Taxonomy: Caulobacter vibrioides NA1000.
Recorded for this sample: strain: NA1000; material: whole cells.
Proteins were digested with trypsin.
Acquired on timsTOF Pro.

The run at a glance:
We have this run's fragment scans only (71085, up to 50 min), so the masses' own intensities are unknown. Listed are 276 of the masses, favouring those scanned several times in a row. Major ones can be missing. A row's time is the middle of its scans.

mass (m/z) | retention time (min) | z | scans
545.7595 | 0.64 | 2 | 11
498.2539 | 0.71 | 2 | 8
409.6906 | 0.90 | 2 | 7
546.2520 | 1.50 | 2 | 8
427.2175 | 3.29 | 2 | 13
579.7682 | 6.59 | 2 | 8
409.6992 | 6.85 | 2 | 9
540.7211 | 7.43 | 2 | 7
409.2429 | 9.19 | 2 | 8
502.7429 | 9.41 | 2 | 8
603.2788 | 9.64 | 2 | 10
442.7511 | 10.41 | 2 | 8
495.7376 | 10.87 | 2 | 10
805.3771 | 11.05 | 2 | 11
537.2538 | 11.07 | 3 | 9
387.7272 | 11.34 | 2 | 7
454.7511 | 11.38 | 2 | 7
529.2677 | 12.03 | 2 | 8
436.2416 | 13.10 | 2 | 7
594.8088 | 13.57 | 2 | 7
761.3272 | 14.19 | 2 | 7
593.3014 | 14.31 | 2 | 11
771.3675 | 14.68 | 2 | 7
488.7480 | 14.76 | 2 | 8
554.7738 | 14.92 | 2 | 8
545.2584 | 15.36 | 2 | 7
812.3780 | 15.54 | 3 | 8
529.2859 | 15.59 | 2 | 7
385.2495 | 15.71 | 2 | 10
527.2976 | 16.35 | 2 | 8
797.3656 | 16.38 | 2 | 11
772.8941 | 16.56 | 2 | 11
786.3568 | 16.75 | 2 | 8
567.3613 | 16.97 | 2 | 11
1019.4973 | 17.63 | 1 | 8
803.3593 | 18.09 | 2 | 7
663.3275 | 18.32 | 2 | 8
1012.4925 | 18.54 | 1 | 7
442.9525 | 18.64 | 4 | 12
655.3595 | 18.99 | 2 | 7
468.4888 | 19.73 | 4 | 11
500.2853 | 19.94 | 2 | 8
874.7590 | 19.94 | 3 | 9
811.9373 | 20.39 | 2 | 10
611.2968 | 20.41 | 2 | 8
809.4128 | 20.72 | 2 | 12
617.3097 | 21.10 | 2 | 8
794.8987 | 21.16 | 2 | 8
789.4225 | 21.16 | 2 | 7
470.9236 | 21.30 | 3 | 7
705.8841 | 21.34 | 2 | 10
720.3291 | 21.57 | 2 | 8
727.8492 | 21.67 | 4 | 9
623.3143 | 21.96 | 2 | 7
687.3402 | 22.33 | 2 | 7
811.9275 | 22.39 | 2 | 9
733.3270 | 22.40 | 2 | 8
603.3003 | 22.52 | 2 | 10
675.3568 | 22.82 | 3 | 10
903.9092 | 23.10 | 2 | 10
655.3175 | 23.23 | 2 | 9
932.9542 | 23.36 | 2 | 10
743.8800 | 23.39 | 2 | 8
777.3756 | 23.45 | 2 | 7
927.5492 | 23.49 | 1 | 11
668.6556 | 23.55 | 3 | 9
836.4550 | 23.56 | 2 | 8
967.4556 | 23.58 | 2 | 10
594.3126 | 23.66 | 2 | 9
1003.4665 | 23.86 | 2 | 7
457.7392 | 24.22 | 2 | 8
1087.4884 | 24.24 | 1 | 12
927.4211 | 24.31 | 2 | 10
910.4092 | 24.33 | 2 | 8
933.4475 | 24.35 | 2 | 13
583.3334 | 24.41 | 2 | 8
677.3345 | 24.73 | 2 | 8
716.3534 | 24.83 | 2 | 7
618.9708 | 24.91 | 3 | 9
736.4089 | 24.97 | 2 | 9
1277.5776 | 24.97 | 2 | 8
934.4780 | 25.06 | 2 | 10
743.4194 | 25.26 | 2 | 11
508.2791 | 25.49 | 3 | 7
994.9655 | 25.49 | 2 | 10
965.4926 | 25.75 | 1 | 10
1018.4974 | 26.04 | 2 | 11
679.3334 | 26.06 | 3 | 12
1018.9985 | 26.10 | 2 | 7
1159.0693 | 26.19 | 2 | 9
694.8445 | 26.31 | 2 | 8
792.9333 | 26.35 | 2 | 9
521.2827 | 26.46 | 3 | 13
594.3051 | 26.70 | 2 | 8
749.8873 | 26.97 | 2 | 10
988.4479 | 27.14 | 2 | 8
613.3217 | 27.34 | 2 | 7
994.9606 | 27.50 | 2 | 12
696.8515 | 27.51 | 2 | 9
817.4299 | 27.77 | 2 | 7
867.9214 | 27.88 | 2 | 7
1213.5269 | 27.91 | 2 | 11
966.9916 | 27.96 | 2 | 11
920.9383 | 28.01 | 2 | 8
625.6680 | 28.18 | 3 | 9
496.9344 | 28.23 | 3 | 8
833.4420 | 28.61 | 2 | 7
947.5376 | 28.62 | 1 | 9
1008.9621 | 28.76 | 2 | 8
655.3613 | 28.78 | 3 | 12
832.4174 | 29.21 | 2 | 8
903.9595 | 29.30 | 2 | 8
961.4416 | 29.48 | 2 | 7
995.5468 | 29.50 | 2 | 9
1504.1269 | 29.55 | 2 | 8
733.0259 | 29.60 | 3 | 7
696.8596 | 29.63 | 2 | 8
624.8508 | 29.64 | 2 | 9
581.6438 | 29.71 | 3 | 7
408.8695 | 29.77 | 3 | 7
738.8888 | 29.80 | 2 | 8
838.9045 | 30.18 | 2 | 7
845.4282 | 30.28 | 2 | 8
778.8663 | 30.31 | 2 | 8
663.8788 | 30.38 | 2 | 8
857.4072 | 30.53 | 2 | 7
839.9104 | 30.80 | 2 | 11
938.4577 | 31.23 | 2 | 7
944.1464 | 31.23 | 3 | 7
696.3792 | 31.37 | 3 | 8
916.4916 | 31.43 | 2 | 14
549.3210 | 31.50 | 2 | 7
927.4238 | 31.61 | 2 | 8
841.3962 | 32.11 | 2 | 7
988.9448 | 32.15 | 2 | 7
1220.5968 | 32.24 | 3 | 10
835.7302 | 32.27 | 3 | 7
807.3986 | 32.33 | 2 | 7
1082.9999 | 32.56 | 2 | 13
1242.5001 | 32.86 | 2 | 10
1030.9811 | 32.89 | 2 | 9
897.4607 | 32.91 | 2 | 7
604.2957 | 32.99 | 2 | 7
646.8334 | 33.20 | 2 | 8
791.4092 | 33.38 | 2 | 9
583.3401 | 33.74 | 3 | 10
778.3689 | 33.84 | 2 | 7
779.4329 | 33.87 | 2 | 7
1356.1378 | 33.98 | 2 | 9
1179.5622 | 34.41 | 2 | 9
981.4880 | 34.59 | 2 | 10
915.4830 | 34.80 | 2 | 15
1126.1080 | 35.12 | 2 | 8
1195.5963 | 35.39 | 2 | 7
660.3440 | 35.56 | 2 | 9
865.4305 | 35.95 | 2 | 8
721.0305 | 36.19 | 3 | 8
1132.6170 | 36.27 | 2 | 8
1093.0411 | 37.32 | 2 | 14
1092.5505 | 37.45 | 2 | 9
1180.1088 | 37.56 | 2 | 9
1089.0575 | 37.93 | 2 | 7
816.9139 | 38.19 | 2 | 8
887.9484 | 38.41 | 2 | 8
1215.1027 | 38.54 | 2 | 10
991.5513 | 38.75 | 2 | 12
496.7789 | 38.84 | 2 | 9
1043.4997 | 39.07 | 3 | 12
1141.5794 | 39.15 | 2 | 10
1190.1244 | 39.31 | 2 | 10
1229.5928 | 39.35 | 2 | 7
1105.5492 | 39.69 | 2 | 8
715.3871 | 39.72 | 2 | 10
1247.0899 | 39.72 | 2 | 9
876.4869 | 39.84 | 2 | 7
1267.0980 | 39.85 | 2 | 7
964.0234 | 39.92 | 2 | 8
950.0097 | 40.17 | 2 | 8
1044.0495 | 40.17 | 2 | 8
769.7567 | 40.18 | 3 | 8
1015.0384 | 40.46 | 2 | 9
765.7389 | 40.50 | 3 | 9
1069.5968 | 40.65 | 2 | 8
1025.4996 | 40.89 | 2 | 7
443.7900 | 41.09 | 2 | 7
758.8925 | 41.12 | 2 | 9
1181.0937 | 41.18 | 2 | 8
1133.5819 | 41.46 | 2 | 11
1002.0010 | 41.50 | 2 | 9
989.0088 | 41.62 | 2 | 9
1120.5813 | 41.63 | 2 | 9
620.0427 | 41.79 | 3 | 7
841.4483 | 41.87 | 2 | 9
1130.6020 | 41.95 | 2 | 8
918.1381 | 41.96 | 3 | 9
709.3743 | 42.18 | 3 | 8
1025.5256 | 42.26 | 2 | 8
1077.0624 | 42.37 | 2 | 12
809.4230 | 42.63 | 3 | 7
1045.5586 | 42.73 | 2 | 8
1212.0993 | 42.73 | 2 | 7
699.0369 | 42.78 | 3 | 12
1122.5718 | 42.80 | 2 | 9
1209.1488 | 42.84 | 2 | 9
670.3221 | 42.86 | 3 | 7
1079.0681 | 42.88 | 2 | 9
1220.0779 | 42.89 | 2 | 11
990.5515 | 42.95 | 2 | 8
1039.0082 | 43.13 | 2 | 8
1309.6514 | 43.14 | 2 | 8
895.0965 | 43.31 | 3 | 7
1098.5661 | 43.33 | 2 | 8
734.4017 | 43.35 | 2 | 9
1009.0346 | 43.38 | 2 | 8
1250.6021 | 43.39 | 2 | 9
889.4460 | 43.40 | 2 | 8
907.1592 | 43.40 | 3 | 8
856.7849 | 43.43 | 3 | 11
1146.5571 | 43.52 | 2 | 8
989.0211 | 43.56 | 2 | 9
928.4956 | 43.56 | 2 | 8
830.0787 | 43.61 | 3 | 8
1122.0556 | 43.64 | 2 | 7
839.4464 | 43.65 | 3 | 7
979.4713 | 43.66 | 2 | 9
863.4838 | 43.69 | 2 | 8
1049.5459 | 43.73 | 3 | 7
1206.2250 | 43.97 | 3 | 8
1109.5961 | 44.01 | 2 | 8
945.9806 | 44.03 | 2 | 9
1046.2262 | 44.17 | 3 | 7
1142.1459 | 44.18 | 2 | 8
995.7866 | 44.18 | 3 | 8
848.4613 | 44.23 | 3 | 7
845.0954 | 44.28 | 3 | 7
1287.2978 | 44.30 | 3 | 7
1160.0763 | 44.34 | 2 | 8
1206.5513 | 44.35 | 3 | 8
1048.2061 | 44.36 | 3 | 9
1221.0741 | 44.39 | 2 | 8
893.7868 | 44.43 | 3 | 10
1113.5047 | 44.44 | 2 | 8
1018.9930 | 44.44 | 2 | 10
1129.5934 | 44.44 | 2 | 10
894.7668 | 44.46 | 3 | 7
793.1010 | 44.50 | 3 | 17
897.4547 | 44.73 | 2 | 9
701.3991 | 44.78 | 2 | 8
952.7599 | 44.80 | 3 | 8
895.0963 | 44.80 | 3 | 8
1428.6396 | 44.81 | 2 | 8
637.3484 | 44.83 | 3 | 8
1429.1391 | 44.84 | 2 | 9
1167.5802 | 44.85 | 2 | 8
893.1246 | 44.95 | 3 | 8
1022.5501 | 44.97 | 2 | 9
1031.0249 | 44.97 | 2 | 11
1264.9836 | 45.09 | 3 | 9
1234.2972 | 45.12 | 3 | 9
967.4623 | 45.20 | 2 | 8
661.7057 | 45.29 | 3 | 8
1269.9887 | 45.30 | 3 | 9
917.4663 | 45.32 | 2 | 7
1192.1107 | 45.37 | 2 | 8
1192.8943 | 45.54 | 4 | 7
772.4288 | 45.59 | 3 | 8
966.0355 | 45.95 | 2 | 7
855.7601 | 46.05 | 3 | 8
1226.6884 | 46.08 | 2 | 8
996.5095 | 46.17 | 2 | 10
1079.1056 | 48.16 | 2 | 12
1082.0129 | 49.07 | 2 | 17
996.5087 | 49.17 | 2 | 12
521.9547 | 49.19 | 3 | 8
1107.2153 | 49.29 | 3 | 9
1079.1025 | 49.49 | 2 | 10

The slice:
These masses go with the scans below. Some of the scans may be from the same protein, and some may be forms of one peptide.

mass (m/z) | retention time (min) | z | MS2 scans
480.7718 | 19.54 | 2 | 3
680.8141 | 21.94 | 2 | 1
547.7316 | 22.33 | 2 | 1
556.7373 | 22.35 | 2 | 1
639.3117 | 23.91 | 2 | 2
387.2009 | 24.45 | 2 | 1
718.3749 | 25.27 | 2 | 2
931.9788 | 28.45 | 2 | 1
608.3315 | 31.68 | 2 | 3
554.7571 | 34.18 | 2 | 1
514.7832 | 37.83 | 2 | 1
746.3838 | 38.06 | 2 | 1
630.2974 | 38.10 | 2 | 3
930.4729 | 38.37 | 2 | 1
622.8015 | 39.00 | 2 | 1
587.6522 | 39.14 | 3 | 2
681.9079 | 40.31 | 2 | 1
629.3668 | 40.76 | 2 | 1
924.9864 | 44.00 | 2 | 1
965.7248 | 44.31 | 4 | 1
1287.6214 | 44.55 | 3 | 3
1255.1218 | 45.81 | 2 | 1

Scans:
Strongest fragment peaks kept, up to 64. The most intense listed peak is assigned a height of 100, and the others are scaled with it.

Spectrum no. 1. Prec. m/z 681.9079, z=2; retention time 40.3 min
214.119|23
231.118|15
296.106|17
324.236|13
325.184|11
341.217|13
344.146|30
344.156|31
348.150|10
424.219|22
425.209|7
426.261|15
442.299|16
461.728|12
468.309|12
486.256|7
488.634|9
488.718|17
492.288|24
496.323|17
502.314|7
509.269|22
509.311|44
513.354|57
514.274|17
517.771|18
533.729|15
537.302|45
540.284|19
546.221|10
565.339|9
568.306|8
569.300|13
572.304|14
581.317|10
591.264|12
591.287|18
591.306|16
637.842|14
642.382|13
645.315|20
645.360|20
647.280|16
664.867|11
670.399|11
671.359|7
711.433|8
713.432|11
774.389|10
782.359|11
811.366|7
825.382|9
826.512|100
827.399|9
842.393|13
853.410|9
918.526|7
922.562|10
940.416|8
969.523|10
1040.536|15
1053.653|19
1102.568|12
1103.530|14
Potential peptides:
* (-17.03)-QVVNILAEPIKR, probability 0.99
Source protein: Major facilitator superfamily transporter (CCNA_02570, A0A0H3CAV4)
Fragment matches: 513.35 is y4, 642.38 is y5, 713.43 is y6, 826.51 is y7, 1053.65 is y9, 424.22 is b4, 537.30 is b5, 496.32 is y4-NH3, 922.56 is y8-NH3, 509.31 is a5, 341.22 is int(NIL)

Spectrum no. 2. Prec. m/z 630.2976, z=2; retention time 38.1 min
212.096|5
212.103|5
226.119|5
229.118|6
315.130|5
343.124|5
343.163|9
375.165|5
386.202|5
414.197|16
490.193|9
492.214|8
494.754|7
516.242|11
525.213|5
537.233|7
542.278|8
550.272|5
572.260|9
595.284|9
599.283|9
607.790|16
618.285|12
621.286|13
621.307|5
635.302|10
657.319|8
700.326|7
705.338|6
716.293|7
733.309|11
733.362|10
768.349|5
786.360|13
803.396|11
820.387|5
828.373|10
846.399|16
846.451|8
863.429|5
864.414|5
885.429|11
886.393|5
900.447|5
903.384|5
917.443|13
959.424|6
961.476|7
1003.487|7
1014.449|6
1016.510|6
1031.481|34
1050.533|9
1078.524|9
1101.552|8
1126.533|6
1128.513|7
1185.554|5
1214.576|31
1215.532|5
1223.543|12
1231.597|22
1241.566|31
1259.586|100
Potential peptides:
* RDAAQDEDLAR, probability 0.30
* LQ(+0.98)GAGVQDEDAR, probability 0.15
* something unlisted, probability 0.55
Fragment matches under the best match: 846.40 is y7, 917.44 is y8, 542.28 is b5, 1014.45 is b9, 700.33 is y6-H2O, 828.37 is y7-H2O, 621.31 is prec-H2O²⁺

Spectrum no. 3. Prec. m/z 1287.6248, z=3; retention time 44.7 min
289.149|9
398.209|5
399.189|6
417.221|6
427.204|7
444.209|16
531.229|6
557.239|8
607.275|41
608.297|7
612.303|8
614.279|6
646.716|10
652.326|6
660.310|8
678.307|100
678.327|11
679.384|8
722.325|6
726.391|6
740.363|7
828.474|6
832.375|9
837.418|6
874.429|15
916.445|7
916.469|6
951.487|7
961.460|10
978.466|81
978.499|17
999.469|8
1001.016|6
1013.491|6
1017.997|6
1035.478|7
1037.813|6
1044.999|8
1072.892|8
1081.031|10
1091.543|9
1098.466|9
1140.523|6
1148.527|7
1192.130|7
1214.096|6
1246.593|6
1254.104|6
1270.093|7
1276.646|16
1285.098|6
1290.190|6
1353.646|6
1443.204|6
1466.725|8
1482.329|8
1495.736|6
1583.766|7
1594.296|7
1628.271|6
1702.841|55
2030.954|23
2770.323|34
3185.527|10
Potential peptides:
* AASDVYAPVSGEVIEGN(+0.98)GELAGAPETVNALPESGGWFAK, probability 0.60
* AASDVYAPVSGEVIEGNGELAGAPETVNALPESGGWFAK picked at isotope +1, probability 0.20
* something unlisted, probability 0.20
Source protein: Glycine cleavage system H protein (gcvH, B8H4V5), if the peptide is right
Fragment matches under the best match: 978.47 is y9, 1091.54 is y10, 1702.84 is y16, 444.21 is b5, 607.28 is b6, 678.31 is b7, 874.43 is b9, 961.46 is b10, 1246.59 is b13, 2030.95 is b21, 2770.32 is b29, 1583.77 is y32-NH3²⁺, 399.19 is int(APET)

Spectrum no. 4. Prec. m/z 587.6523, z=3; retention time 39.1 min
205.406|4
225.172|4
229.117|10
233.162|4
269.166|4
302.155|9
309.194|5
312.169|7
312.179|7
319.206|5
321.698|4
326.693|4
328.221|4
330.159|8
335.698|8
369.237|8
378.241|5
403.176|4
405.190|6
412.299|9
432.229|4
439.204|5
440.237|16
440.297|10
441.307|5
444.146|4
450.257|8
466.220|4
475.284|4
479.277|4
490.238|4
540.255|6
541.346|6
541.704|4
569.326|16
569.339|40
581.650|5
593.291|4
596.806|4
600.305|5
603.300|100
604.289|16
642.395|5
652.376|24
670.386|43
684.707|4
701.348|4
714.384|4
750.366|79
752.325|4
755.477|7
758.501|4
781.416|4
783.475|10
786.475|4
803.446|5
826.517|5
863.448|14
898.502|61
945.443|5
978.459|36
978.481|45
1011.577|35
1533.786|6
Potential peptides:
* RLGIETIDLFYQHR, probability 0.99
Source protein: Aldo/keto reductase family protein (CCNA_03097, A0A0H3CCD3)
Fragment matches: 312.18 is y2, 440.24 is y3, 603.30 is y4, 302.16 is y4²⁺, 750.37 is y5, 863.45 is y6, 432.23 is y6²⁺, 978.48 is y7, 596.81 is y9²⁺, 440.30 is b4, 569.34 is b5, 670.39 is b6, 335.70 is b6²⁺, 783.48 is b7, 898.50 is b8, 1011.58 is b9, 652.38 is b6-H2O, 326.69 is b6-H2O²⁺, 541.35 is a5, 642.40 is a6, 755.48 is a7, 581.65 is prec-H2O³⁺, 229.12 is int(ID)

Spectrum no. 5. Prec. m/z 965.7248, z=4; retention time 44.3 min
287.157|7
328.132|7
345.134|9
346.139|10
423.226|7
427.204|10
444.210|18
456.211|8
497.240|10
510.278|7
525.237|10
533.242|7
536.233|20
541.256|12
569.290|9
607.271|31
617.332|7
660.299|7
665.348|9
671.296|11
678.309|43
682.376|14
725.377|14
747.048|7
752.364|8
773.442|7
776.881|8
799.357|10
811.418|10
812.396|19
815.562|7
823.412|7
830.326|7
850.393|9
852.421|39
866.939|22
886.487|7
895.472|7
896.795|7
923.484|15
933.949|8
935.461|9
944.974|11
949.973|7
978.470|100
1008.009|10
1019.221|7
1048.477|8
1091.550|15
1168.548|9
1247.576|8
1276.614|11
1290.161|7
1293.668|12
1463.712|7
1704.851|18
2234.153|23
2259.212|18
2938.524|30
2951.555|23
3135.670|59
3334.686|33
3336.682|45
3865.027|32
Potential peptides:
* AASDVYAPVSGEVIEGNGELAGAPETVNALPESGGWFAK, probability 0.90
Source protein: Glycine cleavage system H protein (gcvH, B8H4V5)
Fragment matches: 665.35 is y6, 752.36 is y7, 978.47 is y9, 1091.55 is y10, 1276.61 is y12, 1008.01 is y20²⁺, 345.13 is b4, 444.21 is b5, 607.27 is b6, 678.31 is b7, 660.30 is b7-H2O, 569.29 is int(PVSGEV)

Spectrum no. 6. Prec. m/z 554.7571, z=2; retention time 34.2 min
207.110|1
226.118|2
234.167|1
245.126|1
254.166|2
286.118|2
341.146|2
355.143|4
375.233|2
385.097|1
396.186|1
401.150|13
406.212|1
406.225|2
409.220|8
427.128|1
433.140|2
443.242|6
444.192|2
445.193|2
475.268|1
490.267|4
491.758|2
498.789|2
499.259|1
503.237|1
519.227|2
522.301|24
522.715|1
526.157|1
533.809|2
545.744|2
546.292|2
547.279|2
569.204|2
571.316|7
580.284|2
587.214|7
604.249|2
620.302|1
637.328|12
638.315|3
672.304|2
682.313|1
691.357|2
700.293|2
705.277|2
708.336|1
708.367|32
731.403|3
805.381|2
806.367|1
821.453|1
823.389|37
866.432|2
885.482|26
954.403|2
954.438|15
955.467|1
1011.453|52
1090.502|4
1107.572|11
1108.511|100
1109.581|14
Potential peptides:
* PGMDADLFSR, probability 0.99
Source protein: Inner membrane protein (CCNA_00072, A0A0H3C2N3)
Fragment matches: 409.22 is y3, 522.30 is y4, 637.33 is y5, 708.37 is y6, 823.39 is y7, 954.44 is y8, 1011.45 is y9, 286.12 is b3, 401.15 is b4, 587.21 is b6, 700.29 is b7, 245.13 is y2-NH3, 620.30 is y5-NH3, 805.38 is y7-H2O, 806.37 is y7-NH3, 569.20 is b6-H2O, 672.30 is a7, 545.74 is prec-H2O²⁺, 1108.51 is prec, 433.14 is int(MDAD)

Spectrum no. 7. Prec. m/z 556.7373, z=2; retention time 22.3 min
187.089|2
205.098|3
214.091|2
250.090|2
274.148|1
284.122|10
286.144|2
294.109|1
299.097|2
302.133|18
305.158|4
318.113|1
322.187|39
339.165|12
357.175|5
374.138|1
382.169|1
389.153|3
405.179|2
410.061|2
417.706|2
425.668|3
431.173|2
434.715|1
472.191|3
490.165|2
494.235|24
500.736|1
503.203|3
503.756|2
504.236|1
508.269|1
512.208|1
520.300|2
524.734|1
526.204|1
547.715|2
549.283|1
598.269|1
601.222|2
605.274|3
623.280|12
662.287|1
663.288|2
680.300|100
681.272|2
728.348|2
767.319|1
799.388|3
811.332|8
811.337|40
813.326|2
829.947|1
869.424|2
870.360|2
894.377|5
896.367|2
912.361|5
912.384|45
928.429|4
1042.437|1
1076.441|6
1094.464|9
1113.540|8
Potential peptides:
* AETMGEGDFR, probability 0.99
Source protein: Aldo/keto reductase family protein (CCNA_03097, A0A0H3CCD3)
Fragment matches: 322.19 is y2, 494.24 is y4, 623.28 is y5, 680.30 is y6, 811.34 is y7, 912.38 is y8, 302.13 is b3, 305.16 is y2-NH3, 605.27 is y5-H2O, 662.29 is y6-H2O, 894.38 is y8-H2O, 512.21 is y9-H2O²⁺, 284.12 is b3-H2O, 472.19 is b5-H2O, 601.22 is b6-H2O, 318.11 is int(MGE)

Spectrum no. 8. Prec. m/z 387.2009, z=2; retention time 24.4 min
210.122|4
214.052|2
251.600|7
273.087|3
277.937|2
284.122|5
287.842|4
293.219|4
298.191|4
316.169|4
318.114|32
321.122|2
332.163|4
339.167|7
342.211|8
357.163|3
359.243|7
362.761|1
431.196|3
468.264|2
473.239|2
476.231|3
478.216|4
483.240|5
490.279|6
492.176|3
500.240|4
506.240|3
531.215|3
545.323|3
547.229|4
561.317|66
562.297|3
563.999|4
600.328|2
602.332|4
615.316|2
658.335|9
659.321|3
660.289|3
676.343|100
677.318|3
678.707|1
Potential peptides:
* PDAMLAR, probability 0.95
Source protein: Inner membrane protein (CCNA_00072, A0A0H3C2N3)
Fragment matches: 359.24 is y3, 490.28 is y4, 561.32 is y5, 676.34 is y6, 284.12 is b3, 342.21 is y3-NH3, 658.34 is y6-H2O, 659.32 is y6-NH3, 316.17 is int(AML), 318.11 is int(DAM), 431.20 is int(DAML)

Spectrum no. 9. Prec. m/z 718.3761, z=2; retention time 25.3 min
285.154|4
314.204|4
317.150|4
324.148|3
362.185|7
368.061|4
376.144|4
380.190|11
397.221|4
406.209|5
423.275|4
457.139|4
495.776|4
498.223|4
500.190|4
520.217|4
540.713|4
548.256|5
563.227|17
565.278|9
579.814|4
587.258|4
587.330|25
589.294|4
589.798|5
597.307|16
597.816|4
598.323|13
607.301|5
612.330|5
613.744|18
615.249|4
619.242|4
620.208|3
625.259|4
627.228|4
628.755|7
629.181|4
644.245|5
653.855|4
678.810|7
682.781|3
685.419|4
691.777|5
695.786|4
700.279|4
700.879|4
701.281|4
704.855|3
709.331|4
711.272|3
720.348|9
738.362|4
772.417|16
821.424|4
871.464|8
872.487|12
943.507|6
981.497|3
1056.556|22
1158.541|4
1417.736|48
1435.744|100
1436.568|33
Potential peptides:
* ELHNAVGQPAPFR, probability 0.99
Source protein: histidine kinase (narX, A0A0H3CCY4)
Fragment matches: 587.33 is y5, 772.42 is y7, 871.46 is y8, 1056.56 is y10, 597.31 is y11²⁺, 653.86 is y12²⁺, 380.19 is b3, 565.28 is b5, 362.19 is b3-H2O, 548.26 is b5-NH3, 1435.74 is prec, 285.15 is int(NAV)

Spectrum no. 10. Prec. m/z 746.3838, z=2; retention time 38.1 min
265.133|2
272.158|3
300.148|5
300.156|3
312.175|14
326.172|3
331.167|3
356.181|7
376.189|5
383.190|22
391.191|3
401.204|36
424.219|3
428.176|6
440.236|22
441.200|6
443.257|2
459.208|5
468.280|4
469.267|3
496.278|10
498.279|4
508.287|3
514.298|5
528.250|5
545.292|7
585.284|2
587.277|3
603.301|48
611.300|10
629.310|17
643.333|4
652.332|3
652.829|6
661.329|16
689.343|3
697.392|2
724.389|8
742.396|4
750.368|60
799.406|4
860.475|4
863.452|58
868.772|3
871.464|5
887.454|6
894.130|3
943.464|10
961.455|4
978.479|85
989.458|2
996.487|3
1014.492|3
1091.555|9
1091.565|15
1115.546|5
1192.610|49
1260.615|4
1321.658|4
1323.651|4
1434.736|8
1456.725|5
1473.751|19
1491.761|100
Against scan 4, this peptide measures about 269.18 Da lighter. Recurring here: scan 4's y2, y3, y4, y5, y6 and y7. Moved by the same mass: scan 4's b5 to 300.16 (b3 here), b6 to 401.20 (b4 here), b8 to 629.31 (b6 here), b9 to 742.40 (b7 here).
Potential peptides:
* GIETIDLFYQHR, probability 0.99
Source protein: Aldo/keto reductase family protein (CCNA_03097, A0A0H3CCD3)
Fragment matches: 312.18 is y2, 440.24 is y3, 603.30 is y4, 750.37 is y5, 863.45 is y6, 978.48 is y7, 1091.57 is y8, 1192.61 is y9, 1321.66 is y10, 661.33 is y10²⁺, 1434.74 is y11, 300.16 is b3, 401.20 is b4, 629.31 is b6, 742.40 is b7, 961.46 is y7-NH3, 652.33 is y10-H2O²⁺, 383.19 is b4-H2O, 496.28 is b5-H2O, 611.30 is b6-H2O, 724.39 is b7-H2O, 871.46 is b8-H2O, 272.16 is a3, 1491.76 is prec, 376.19 is int(DLF), 459.21 is int(ETID)

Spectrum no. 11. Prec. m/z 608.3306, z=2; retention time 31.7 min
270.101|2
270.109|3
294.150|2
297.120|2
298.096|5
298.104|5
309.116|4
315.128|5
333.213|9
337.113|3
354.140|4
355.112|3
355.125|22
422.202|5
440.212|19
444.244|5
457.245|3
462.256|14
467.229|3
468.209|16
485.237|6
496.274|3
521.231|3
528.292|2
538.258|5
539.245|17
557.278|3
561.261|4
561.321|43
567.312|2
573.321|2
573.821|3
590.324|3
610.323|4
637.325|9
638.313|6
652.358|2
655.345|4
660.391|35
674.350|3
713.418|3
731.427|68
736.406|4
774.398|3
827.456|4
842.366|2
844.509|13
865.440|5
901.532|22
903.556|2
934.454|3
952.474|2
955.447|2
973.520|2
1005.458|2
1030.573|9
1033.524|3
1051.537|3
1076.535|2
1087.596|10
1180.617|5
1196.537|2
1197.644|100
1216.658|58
Potential peptides:
* QGEGLAVVESVK, probability 0.99
Source protein: Glycine cleavage system H protein (gcvH, B8H4V5)
Fragment matches: 333.21 is y3, 462.26 is y4, 561.32 is y5, 660.39 is y6, 731.43 is y7, 844.51 is y8, 901.53 is y9, 1030.57 is y10, 1087.60 is y11, 315.13 is b3, 485.24 is b5, 655.35 is b7, 444.24 is y4-H2O, 713.42 is y7-H2O, 297.12 is b3-H2O, 298.10 is b3-NH3, 354.14 is b4-H2O, 355.13 is b4-NH3, 467.23 is b5-H2O, 468.21 is b5-NH3, 538.26 is b6-H2O, 539.25 is b6-NH3, 637.33 is b7-H2O, 638.31 is b7-NH3, 736.41 is b8-H2O, 865.44 is b9-H2O, 952.47 is b10-H2O, 1051.54 is b11-H2O

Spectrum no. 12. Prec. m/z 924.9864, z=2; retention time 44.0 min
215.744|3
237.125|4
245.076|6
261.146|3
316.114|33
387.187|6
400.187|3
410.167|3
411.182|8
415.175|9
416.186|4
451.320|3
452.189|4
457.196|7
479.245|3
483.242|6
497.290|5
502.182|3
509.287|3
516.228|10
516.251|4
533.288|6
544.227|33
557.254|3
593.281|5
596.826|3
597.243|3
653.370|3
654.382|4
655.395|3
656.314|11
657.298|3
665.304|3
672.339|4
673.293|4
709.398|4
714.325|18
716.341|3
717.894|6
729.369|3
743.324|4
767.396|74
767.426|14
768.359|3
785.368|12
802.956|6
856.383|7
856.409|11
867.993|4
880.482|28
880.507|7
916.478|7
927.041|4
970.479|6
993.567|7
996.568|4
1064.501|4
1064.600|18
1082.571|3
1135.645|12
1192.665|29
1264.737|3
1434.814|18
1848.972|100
Potential peptides:
* DEAVEIGAALLPHMLNR, probability 0.99
Source protein: Lipopolysaccharide biosynthesis protein (CCNA_00667, A0A0H3C6B7)
Fragment matches: 533.29 is y4, 767.40 is y6, 880.48 is y7, 993.57 is y8, 497.29 is y8²⁺, 1064.60 is y9, 1135.65 is y10, 1192.67 is y11, 596.83 is y11²⁺, 653.37 is y12²⁺, 1434.81 is y13, 717.89 is y13²⁺, 767.43 is y14²⁺, 802.96 is y15²⁺, 245.08 is b2, 316.11 is b3, 415.18 is b4, 544.23 is b5, 657.30 is b6, 714.33 is b7, 785.37 is b8, 856.41 is b9, 1082.57 is b11, 516.25 is y4-NH3, 709.40 is y13-NH3²⁺, 387.19 is a4, 516.23 is a5, 916.48 is prec-NH3²⁺, 1848.97 is prec, 479.25 is int(LPHM)

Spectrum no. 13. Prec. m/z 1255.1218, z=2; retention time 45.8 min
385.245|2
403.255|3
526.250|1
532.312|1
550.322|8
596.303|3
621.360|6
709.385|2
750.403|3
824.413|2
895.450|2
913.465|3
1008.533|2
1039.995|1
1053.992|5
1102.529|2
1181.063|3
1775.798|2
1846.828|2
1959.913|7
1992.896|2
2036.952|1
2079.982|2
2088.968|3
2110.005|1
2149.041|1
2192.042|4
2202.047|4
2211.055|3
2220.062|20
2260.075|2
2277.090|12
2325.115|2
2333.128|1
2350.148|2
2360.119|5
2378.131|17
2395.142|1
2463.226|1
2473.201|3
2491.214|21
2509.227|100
Potential peptides:
* LANPAELDALMDRDAYEAFLGTL, probability 0.99
Source protein: Glycine cleavage system H protein (gcvH, B8H4V5)
Fragment matches: 403.26 is y4, 550.32 is y5, 621.36 is y6, 750.40 is y7, 913.47 is y8, 2211.06 is y20, 2325.12 is y21, 596.30 is b6, 709.39 is b7, 824.41 is b8, 895.45 is b9, 1008.53 is b10, 1959.91 is b18, 1053.99 is b19²⁺, 2220.06 is b20, 2277.09 is b21, 2378.13 is b22, 385.25 is y4-H2O, 532.31 is y5-H2O, 2088.97 is b19-H2O, 2202.05 is b20-H2O, 2260.08 is b21-NH3, 2360.12 is b22-H2O, 1181.06 is b22-NH3²⁺, 2350.15 is a22, 2509.23 is prec, 526.25 is int(PAELD)

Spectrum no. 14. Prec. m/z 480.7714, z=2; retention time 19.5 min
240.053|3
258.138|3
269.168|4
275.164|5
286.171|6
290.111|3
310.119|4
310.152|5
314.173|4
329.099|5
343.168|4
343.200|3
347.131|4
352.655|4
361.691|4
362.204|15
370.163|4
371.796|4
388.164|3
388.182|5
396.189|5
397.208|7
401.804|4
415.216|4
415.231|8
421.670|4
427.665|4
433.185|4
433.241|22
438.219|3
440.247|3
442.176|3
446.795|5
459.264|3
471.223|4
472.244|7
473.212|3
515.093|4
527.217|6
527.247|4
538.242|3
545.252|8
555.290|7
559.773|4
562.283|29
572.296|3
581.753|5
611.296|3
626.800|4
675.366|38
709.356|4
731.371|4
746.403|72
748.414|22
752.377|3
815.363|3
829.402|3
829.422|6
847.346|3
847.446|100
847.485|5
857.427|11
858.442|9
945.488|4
Potential peptides:
* ITALEASQK, probability 0.99
Source protein: Inner membrane protein (CCNA_00072, A0A0H3C2N3)
Fragment matches: 362.20 is y3, 433.24 is y4, 562.28 is y5, 675.37 is y6, 746.40 is y7, 847.45 is y8, 286.17 is b3, 415.23 is y4-H2O, 545.25 is y5-NH3, 314.17 is int(ALE), 415.22 is int(TALE)

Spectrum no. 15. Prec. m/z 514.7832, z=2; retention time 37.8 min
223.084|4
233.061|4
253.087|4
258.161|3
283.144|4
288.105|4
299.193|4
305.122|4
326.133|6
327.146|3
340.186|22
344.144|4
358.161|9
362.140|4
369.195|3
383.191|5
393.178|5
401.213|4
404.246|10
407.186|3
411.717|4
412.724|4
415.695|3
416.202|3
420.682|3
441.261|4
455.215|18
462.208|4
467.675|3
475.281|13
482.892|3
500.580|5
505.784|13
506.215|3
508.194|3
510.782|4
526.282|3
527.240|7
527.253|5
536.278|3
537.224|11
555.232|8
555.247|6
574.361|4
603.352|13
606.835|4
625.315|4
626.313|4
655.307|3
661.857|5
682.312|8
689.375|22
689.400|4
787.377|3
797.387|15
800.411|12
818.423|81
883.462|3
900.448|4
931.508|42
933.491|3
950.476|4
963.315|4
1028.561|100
Potential peptides:
* PIEDVAGTVK, probability 0.99
Source protein: Aldo/keto reductase family protein (CCNA_03097, A0A0H3CCD3)
Fragment matches: 404.25 is y4, 475.28 is y5, 574.36 is y6, 689.38 is y7, 818.42 is y8, 931.51 is y9, 340.19 is b3, 455.22 is b4, 625.32 is b6, 800.41 is y8-H2O, 536.28 is b5-H2O, 505.78 is prec-H2O²⁺, 1028.56 is prec, 326.13 is int(EDV-H2O), 344.14 is int(EDV), 358.16 is int(IED)

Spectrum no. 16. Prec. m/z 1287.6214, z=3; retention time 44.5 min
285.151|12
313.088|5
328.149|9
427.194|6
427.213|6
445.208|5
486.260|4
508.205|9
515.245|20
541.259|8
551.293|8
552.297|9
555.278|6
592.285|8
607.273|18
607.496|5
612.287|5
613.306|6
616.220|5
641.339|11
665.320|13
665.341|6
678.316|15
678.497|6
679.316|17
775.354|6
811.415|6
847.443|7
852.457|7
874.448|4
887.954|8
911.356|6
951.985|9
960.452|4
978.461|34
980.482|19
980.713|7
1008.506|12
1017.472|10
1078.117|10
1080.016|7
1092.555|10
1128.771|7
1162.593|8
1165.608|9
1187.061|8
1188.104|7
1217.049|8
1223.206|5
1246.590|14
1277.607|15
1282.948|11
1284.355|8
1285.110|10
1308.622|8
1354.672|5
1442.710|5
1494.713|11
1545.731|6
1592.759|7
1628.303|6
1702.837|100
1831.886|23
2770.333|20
Against scan 5, the neutral mass is about 0.97 Da heavier. Shared peaks include scan 5's b6, b7, y6 and y9. Moved by the same mass, divided by the ion's charge: that scan's y12 to 1277.61, y20²⁺ to 1008.51.
Potential peptides:
* AASDVYAPVSGEVIEGNGELAGAPETVN(+0.98)ALPESGGWFAK, probability 0.75
* AASDVYAPVSGEVIEGN(+0.98)GELAGAPETVNALPESGGWFAK, probability 0.05
* something unlisted, probability 0.20
Source protein: Glycine cleavage system H protein (gcvH, B8H4V5)
Fragment matches under the best match: 551.29 is y4, 665.34 is y6, 978.46 is y9, 1162.59 is y11, 1277.61 is y12, 887.95 is y17²⁺, 1831.89 is y18, 1008.51 is y20²⁺, 1187.06 is y24²⁺, 607.27 is b6, 678.32 is b7, 775.35 is b8, 874.45 is b9, 1246.59 is b13, 1545.73 is b16, 2770.33 is b29, 960.45 is y9-H2O, 1092.56 is y22-H2O²⁺, 328.15 is int(PET)

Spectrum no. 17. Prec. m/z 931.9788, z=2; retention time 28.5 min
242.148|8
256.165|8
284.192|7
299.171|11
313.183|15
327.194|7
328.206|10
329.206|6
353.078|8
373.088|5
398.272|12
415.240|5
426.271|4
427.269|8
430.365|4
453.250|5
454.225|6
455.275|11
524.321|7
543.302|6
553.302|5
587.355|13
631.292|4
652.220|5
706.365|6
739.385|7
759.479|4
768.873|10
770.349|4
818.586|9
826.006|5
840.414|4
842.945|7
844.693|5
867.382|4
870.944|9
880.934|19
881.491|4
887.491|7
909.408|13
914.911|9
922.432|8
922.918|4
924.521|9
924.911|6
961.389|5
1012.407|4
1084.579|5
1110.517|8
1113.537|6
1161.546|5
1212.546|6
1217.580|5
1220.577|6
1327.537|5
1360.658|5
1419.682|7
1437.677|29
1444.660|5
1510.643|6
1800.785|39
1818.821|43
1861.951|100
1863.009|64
Potential peptides:
* IAAAVPETEIEGERYSK, probability 0.90
Source protein: Aldo/keto reductase family protein (CCNA_03097, A0A0H3CCD3)
Fragment matches: 553.30 is y4, 739.39 is y6, 1437.68 is y12, 768.87 is y13²⁺, 256.17 is b3, 426.27 is b5, 1419.68 is y12-H2O, 398.27 is a5

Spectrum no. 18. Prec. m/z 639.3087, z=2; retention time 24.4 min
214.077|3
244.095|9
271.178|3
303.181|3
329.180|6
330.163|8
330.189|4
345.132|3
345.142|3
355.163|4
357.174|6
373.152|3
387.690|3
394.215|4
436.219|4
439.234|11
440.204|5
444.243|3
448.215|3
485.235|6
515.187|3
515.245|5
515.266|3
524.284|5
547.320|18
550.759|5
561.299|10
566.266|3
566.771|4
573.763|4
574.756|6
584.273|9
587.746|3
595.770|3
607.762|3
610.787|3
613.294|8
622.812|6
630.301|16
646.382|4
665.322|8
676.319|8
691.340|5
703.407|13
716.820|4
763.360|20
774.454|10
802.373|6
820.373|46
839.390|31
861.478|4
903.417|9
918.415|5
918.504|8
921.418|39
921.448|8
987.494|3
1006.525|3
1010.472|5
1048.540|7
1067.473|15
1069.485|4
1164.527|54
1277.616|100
Potential peptides:
* GADLTGSDLSDAR, probability 0.90
Source protein: Pentapeptide repeat protein (CCNA_00624, A0A0H3C568)
Fragment matches: 448.22 is y4, 561.30 is y5, 676.32 is y6, 763.36 is y7, 820.37 is y8, 921.42 is y9, 610.79 is y12²⁺, 244.10 is b3, 357.17 is b4, 515.25 is b6, 802.37 is y8-H2O, 903.42 is y9-H2O, 566.27 is y11-H2O²⁺, 584.27 is b7-H2O, 329.18 is a4, 630.30 is prec-H2O²⁺, 330.16 is int(DLT), 566.77 is y11-H2O²⁺+i

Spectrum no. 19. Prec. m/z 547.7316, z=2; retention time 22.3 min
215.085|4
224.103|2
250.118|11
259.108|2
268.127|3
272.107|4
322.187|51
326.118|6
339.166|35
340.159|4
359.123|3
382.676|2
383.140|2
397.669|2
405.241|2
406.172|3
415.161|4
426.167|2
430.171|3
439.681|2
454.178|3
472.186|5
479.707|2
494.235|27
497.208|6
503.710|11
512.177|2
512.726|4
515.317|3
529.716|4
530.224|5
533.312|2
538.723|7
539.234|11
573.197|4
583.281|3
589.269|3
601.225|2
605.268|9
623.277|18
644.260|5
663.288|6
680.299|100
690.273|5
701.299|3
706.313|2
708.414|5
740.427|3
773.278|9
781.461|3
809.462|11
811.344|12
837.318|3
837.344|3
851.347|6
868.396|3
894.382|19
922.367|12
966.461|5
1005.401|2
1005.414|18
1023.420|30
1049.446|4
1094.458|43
Relative to scan 7, this peptide measures about 18.01 Da lighter. The peaks in common include scan 7's y2, y4, y5, y6 and y7. Shifted by that mass: that scan's y8 to 894.38.
Potential peptides:
* AET(-18.01)MGEGDFR, probability 0.90
Source protein: Aldo/keto reductase family protein (CCNA_03097, A0A0H3CCD3)
Fragment matches: 322.19 is y2, 494.24 is y4, 623.28 is y5, 680.30 is y6, 811.34 is y7, 406.17 is y7²⁺, 894.38 is y8, 1023.42 is y9, 415.16 is b4, 472.19 is b5, 601.23 is b6, 773.28 is b8, 605.27 is y5-H2O, 1005.41 is y9-H2O, 454.18 is b5-H2O, 538.72 is prec-H2O²⁺, 1094.46 is prec, 215.09 is int(T(-18.01)M), 272.11 is int(T(-18.01)MG)

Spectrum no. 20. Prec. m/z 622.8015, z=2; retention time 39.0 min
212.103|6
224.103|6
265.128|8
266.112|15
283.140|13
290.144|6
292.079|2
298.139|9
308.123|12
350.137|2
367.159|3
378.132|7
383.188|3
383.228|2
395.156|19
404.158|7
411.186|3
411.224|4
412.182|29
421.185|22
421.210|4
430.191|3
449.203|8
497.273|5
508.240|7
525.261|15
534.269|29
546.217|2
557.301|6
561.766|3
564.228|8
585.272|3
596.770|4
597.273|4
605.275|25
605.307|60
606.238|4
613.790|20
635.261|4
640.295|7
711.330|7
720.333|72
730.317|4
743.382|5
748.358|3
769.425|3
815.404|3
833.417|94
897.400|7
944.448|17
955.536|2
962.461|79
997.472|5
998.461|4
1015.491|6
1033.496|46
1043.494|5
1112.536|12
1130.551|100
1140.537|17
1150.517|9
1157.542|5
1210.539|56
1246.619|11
Potential peptides:
* NPAELDALMDR, probability 0.99
Source protein: Glycine cleavage system H protein (gcvH, B8H4V5)
Fragment matches: 290.14 is y2, 421.19 is y3, 534.27 is y4, 605.31 is y5, 720.33 is y6, 833.42 is y7, 962.46 is y8, 1033.50 is y9, 1130.55 is y10, 212.10 is b2, 283.14 is b3, 412.18 is b4, 525.26 is b5, 640.30 is b6, 711.33 is b7, 404.16 is y3-NH3, 815.40 is y7-H2O, 944.45 is y8-H2O, 1015.49 is y9-H2O, 1112.54 is y10-H2O, 265.13 is b3-H2O, 266.11 is b3-NH3, 395.16 is b4-NH3, 508.24 is b5-NH3, 497.27 is a5, 613.79 is prec-H2O²⁺, 298.14 is int(PAE), 411.22 is int(PAEL)

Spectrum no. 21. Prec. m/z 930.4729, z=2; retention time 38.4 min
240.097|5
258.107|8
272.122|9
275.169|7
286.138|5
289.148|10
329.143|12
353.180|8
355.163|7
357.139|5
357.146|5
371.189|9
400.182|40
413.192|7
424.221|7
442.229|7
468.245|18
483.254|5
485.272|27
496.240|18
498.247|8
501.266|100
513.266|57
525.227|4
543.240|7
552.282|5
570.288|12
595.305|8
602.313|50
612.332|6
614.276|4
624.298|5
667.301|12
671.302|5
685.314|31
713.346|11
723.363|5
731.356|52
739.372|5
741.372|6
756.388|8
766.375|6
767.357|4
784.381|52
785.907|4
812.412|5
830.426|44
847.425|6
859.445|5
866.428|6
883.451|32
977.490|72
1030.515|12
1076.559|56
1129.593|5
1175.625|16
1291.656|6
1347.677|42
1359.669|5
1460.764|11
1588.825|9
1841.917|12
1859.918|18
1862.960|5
Potential peptides:
* AAEQLGDVVFVETPEAGK, probability 0.99
Source protein: Glycine cleavage system H protein (gcvH, B8H4V5)
Fragment matches: 275.17 is y3, 501.27 is y5, 602.31 is y6, 731.36 is y7, 830.43 is y8, 977.49 is y9, 1076.56 is y10, 1175.63 is y11, 1347.68 is y13, 1460.76 is y14, 1588.83 is y15, 859.45 is y16²⁺, 272.12 is b3, 400.18 is b4, 513.27 is b5, 570.29 is b6, 685.31 is b7, 784.38 is b8, 883.45 is b9, 1030.52 is b10, 1129.59 is b11, 1359.67 is b13, 483.25 is y5-H2O, 713.35 is y7-H2O, 812.41 is y8-H2O, 785.91 is y15-H2O²⁺, 496.24 is b5-NH3, 552.28 is b6-H2O, 667.30 is b7-H2O, 766.38 is b8-H2O, 767.36 is b8-NH3, 866.43 is b9-NH3, 485.27 is a5, 756.39 is a8, 240.10 is int(EQ-H2O), 258.11 is int(EQ), 286.14 is int(LGD), 329.14 is int(AEQ), 353.18 is int(EQL-H2O), 355.16 is int(PEAG), 371.19 is int(EQL), 442.23 is int(AEQL)

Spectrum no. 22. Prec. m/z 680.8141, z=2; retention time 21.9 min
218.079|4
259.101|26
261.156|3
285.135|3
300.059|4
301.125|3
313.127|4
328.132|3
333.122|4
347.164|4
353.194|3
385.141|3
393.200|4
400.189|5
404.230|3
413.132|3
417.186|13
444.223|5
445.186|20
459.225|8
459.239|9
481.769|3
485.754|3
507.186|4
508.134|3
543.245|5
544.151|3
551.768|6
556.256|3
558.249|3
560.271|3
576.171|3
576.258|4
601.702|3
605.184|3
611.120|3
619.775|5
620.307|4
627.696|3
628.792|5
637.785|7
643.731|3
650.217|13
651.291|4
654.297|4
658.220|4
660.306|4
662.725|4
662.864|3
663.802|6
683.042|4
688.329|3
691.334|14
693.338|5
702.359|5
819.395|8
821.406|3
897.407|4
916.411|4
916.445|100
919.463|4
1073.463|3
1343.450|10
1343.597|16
Potential peptides:
* SGNWPQADTTGAR, probability 0.99
Source protein: Pentapeptide repeat protein (CCNA_00624, A0A0H3C568)
Fragment matches: 404.23 is y4, 620.31 is y6, 691.33 is y7, 819.40 is y8, 916.45 is y9, 551.77 is y10²⁺, 259.10 is b3, 445.19 is b4, 543.25 is y10-NH3²⁺, 628.79 is y12-NH3²⁺, 417.19 is a4

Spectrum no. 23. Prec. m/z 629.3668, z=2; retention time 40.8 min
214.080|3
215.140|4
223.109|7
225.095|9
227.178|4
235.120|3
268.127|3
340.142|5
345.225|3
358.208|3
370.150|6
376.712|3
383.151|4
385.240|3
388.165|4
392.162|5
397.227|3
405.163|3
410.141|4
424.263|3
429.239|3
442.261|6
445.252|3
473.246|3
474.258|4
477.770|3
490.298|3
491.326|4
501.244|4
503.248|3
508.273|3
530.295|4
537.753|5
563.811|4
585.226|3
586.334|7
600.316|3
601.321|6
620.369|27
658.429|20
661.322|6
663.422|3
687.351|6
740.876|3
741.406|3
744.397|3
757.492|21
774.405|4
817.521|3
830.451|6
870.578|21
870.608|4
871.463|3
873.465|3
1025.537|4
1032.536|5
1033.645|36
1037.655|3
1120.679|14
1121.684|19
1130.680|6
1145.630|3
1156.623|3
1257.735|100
Potential peptides:
* HSYLVSLLGIR, probability 0.99
Source protein: Multifunctional fusion protein (cysC, A0A0H3C9Q7)
Fragment matches: 345.23 is y3, 658.43 is y6, 757.49 is y7, 870.58 is y8, 1033.65 is y9, 1120.68 is y10, 225.10 is b2, 388.17 is b3, 501.24 is b4, 600.32 is b5, 687.35 is b6, 370.15 is b3-H2O, 620.37 is prec-H2O²⁺, 1257.74 is prec, 1121.68 is y10+i

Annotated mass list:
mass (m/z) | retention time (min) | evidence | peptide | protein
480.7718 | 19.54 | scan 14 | ITALEASQK | Inner membrane protein (A0A0H3C2N3)
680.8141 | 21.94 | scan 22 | SGNWPQADTTGAR | Pentapeptide repeat protein (A0A0H3C568)
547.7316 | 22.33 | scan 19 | AET(-18.01)MGEGDFR | Aldo/keto reductase family protein (A0A0H3CCD3)
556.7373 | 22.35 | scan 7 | AETMGEGDFR | Aldo/keto reductase family protein (A0A0H3CCD3)
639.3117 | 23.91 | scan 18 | GADLTGSDLSDAR | Pentapeptide repeat protein (A0A0H3C568)
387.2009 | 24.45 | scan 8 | PDAMLAR | Inner membrane protein (A0A0H3C2N3)
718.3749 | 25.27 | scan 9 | ELHNAVGQPAPFR | narX
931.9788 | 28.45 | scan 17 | IAAAVPETEIEGERYSK | Aldo/keto reductase family protein (A0A0H3CCD3)
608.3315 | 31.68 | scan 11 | QGEGLAVVESVK | gcvH
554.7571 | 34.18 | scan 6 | PGMDADLFSR | Inner membrane protein (A0A0H3C2N3)
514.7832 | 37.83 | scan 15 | PIEDVAGTVK | Aldo/keto reductase family protein (A0A0H3CCD3)
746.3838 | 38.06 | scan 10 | GIETIDLFYQHR | Aldo/keto reductase family protein (A0A0H3CCD3)
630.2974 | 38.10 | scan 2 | RDAAQDEDLAR (only a guess) | -
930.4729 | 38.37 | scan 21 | AAEQLGDVVFVETPEAGK | gcvH
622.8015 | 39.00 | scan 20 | NPAELDALMDR | gcvH
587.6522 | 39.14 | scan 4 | RLGIETIDLFYQHR | Aldo/keto reductase family protein (A0A0H3CCD3)
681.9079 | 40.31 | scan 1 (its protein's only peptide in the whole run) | (-17.03)-QVVNILAEPIKR | Major facilitator superfamily transporter (A0A0H3CAV4) (rests on one peptide)
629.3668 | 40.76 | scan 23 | HSYLVSLLGIR | cysC
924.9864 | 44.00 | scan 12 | DEAVEIGAALLPHMLNR | Lipopolysaccharide biosynthesis protein (A0A0H3C6B7)
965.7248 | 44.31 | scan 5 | AASDVYAPVSGEVIEGNGELAGAPETVNALPESGGWFAK | gcvH
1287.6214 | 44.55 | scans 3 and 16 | AASDVYAPVSGEVIEGNGELAGAPETVN(+0.98)ALPESGGWFAK (site uncertain) | gcvH
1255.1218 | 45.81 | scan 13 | LANPAELDALMDRDAYEAFLGTL | gcvH

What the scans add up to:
- Scans 4, 7, 10, 15, 17 and 19: 5 peptides of Aldo/keto reductase family protein (CCNA_03097, A0A0H3CCD3). These scans cover residues 118-131, 137-146, 222-231 and 309-325 of its 333 residues.
- Scans 5, 11, 13, 16, 20 and 21: 5 peptides of Glycine cleavage system H protein (gcvH, B8H4V5). These scans cover residues 25-42, 46-96 and 99-121 of its 121 residues. Scan 3 may belong here too.
- Scans 6, 8 and 14: 3 peptides of Inner membrane protein (CCNA_00072, A0A0H3C2N3). These scans cover residues 108-116, 193-202 and 224-230 of its 298 residues.
- Scans 18 and 22: 2 peptides of Pentapeptide repeat protein (CCNA_00624, A0A0H3C568). These scans cover residues 50-62 and 373-385 of its 387 residues.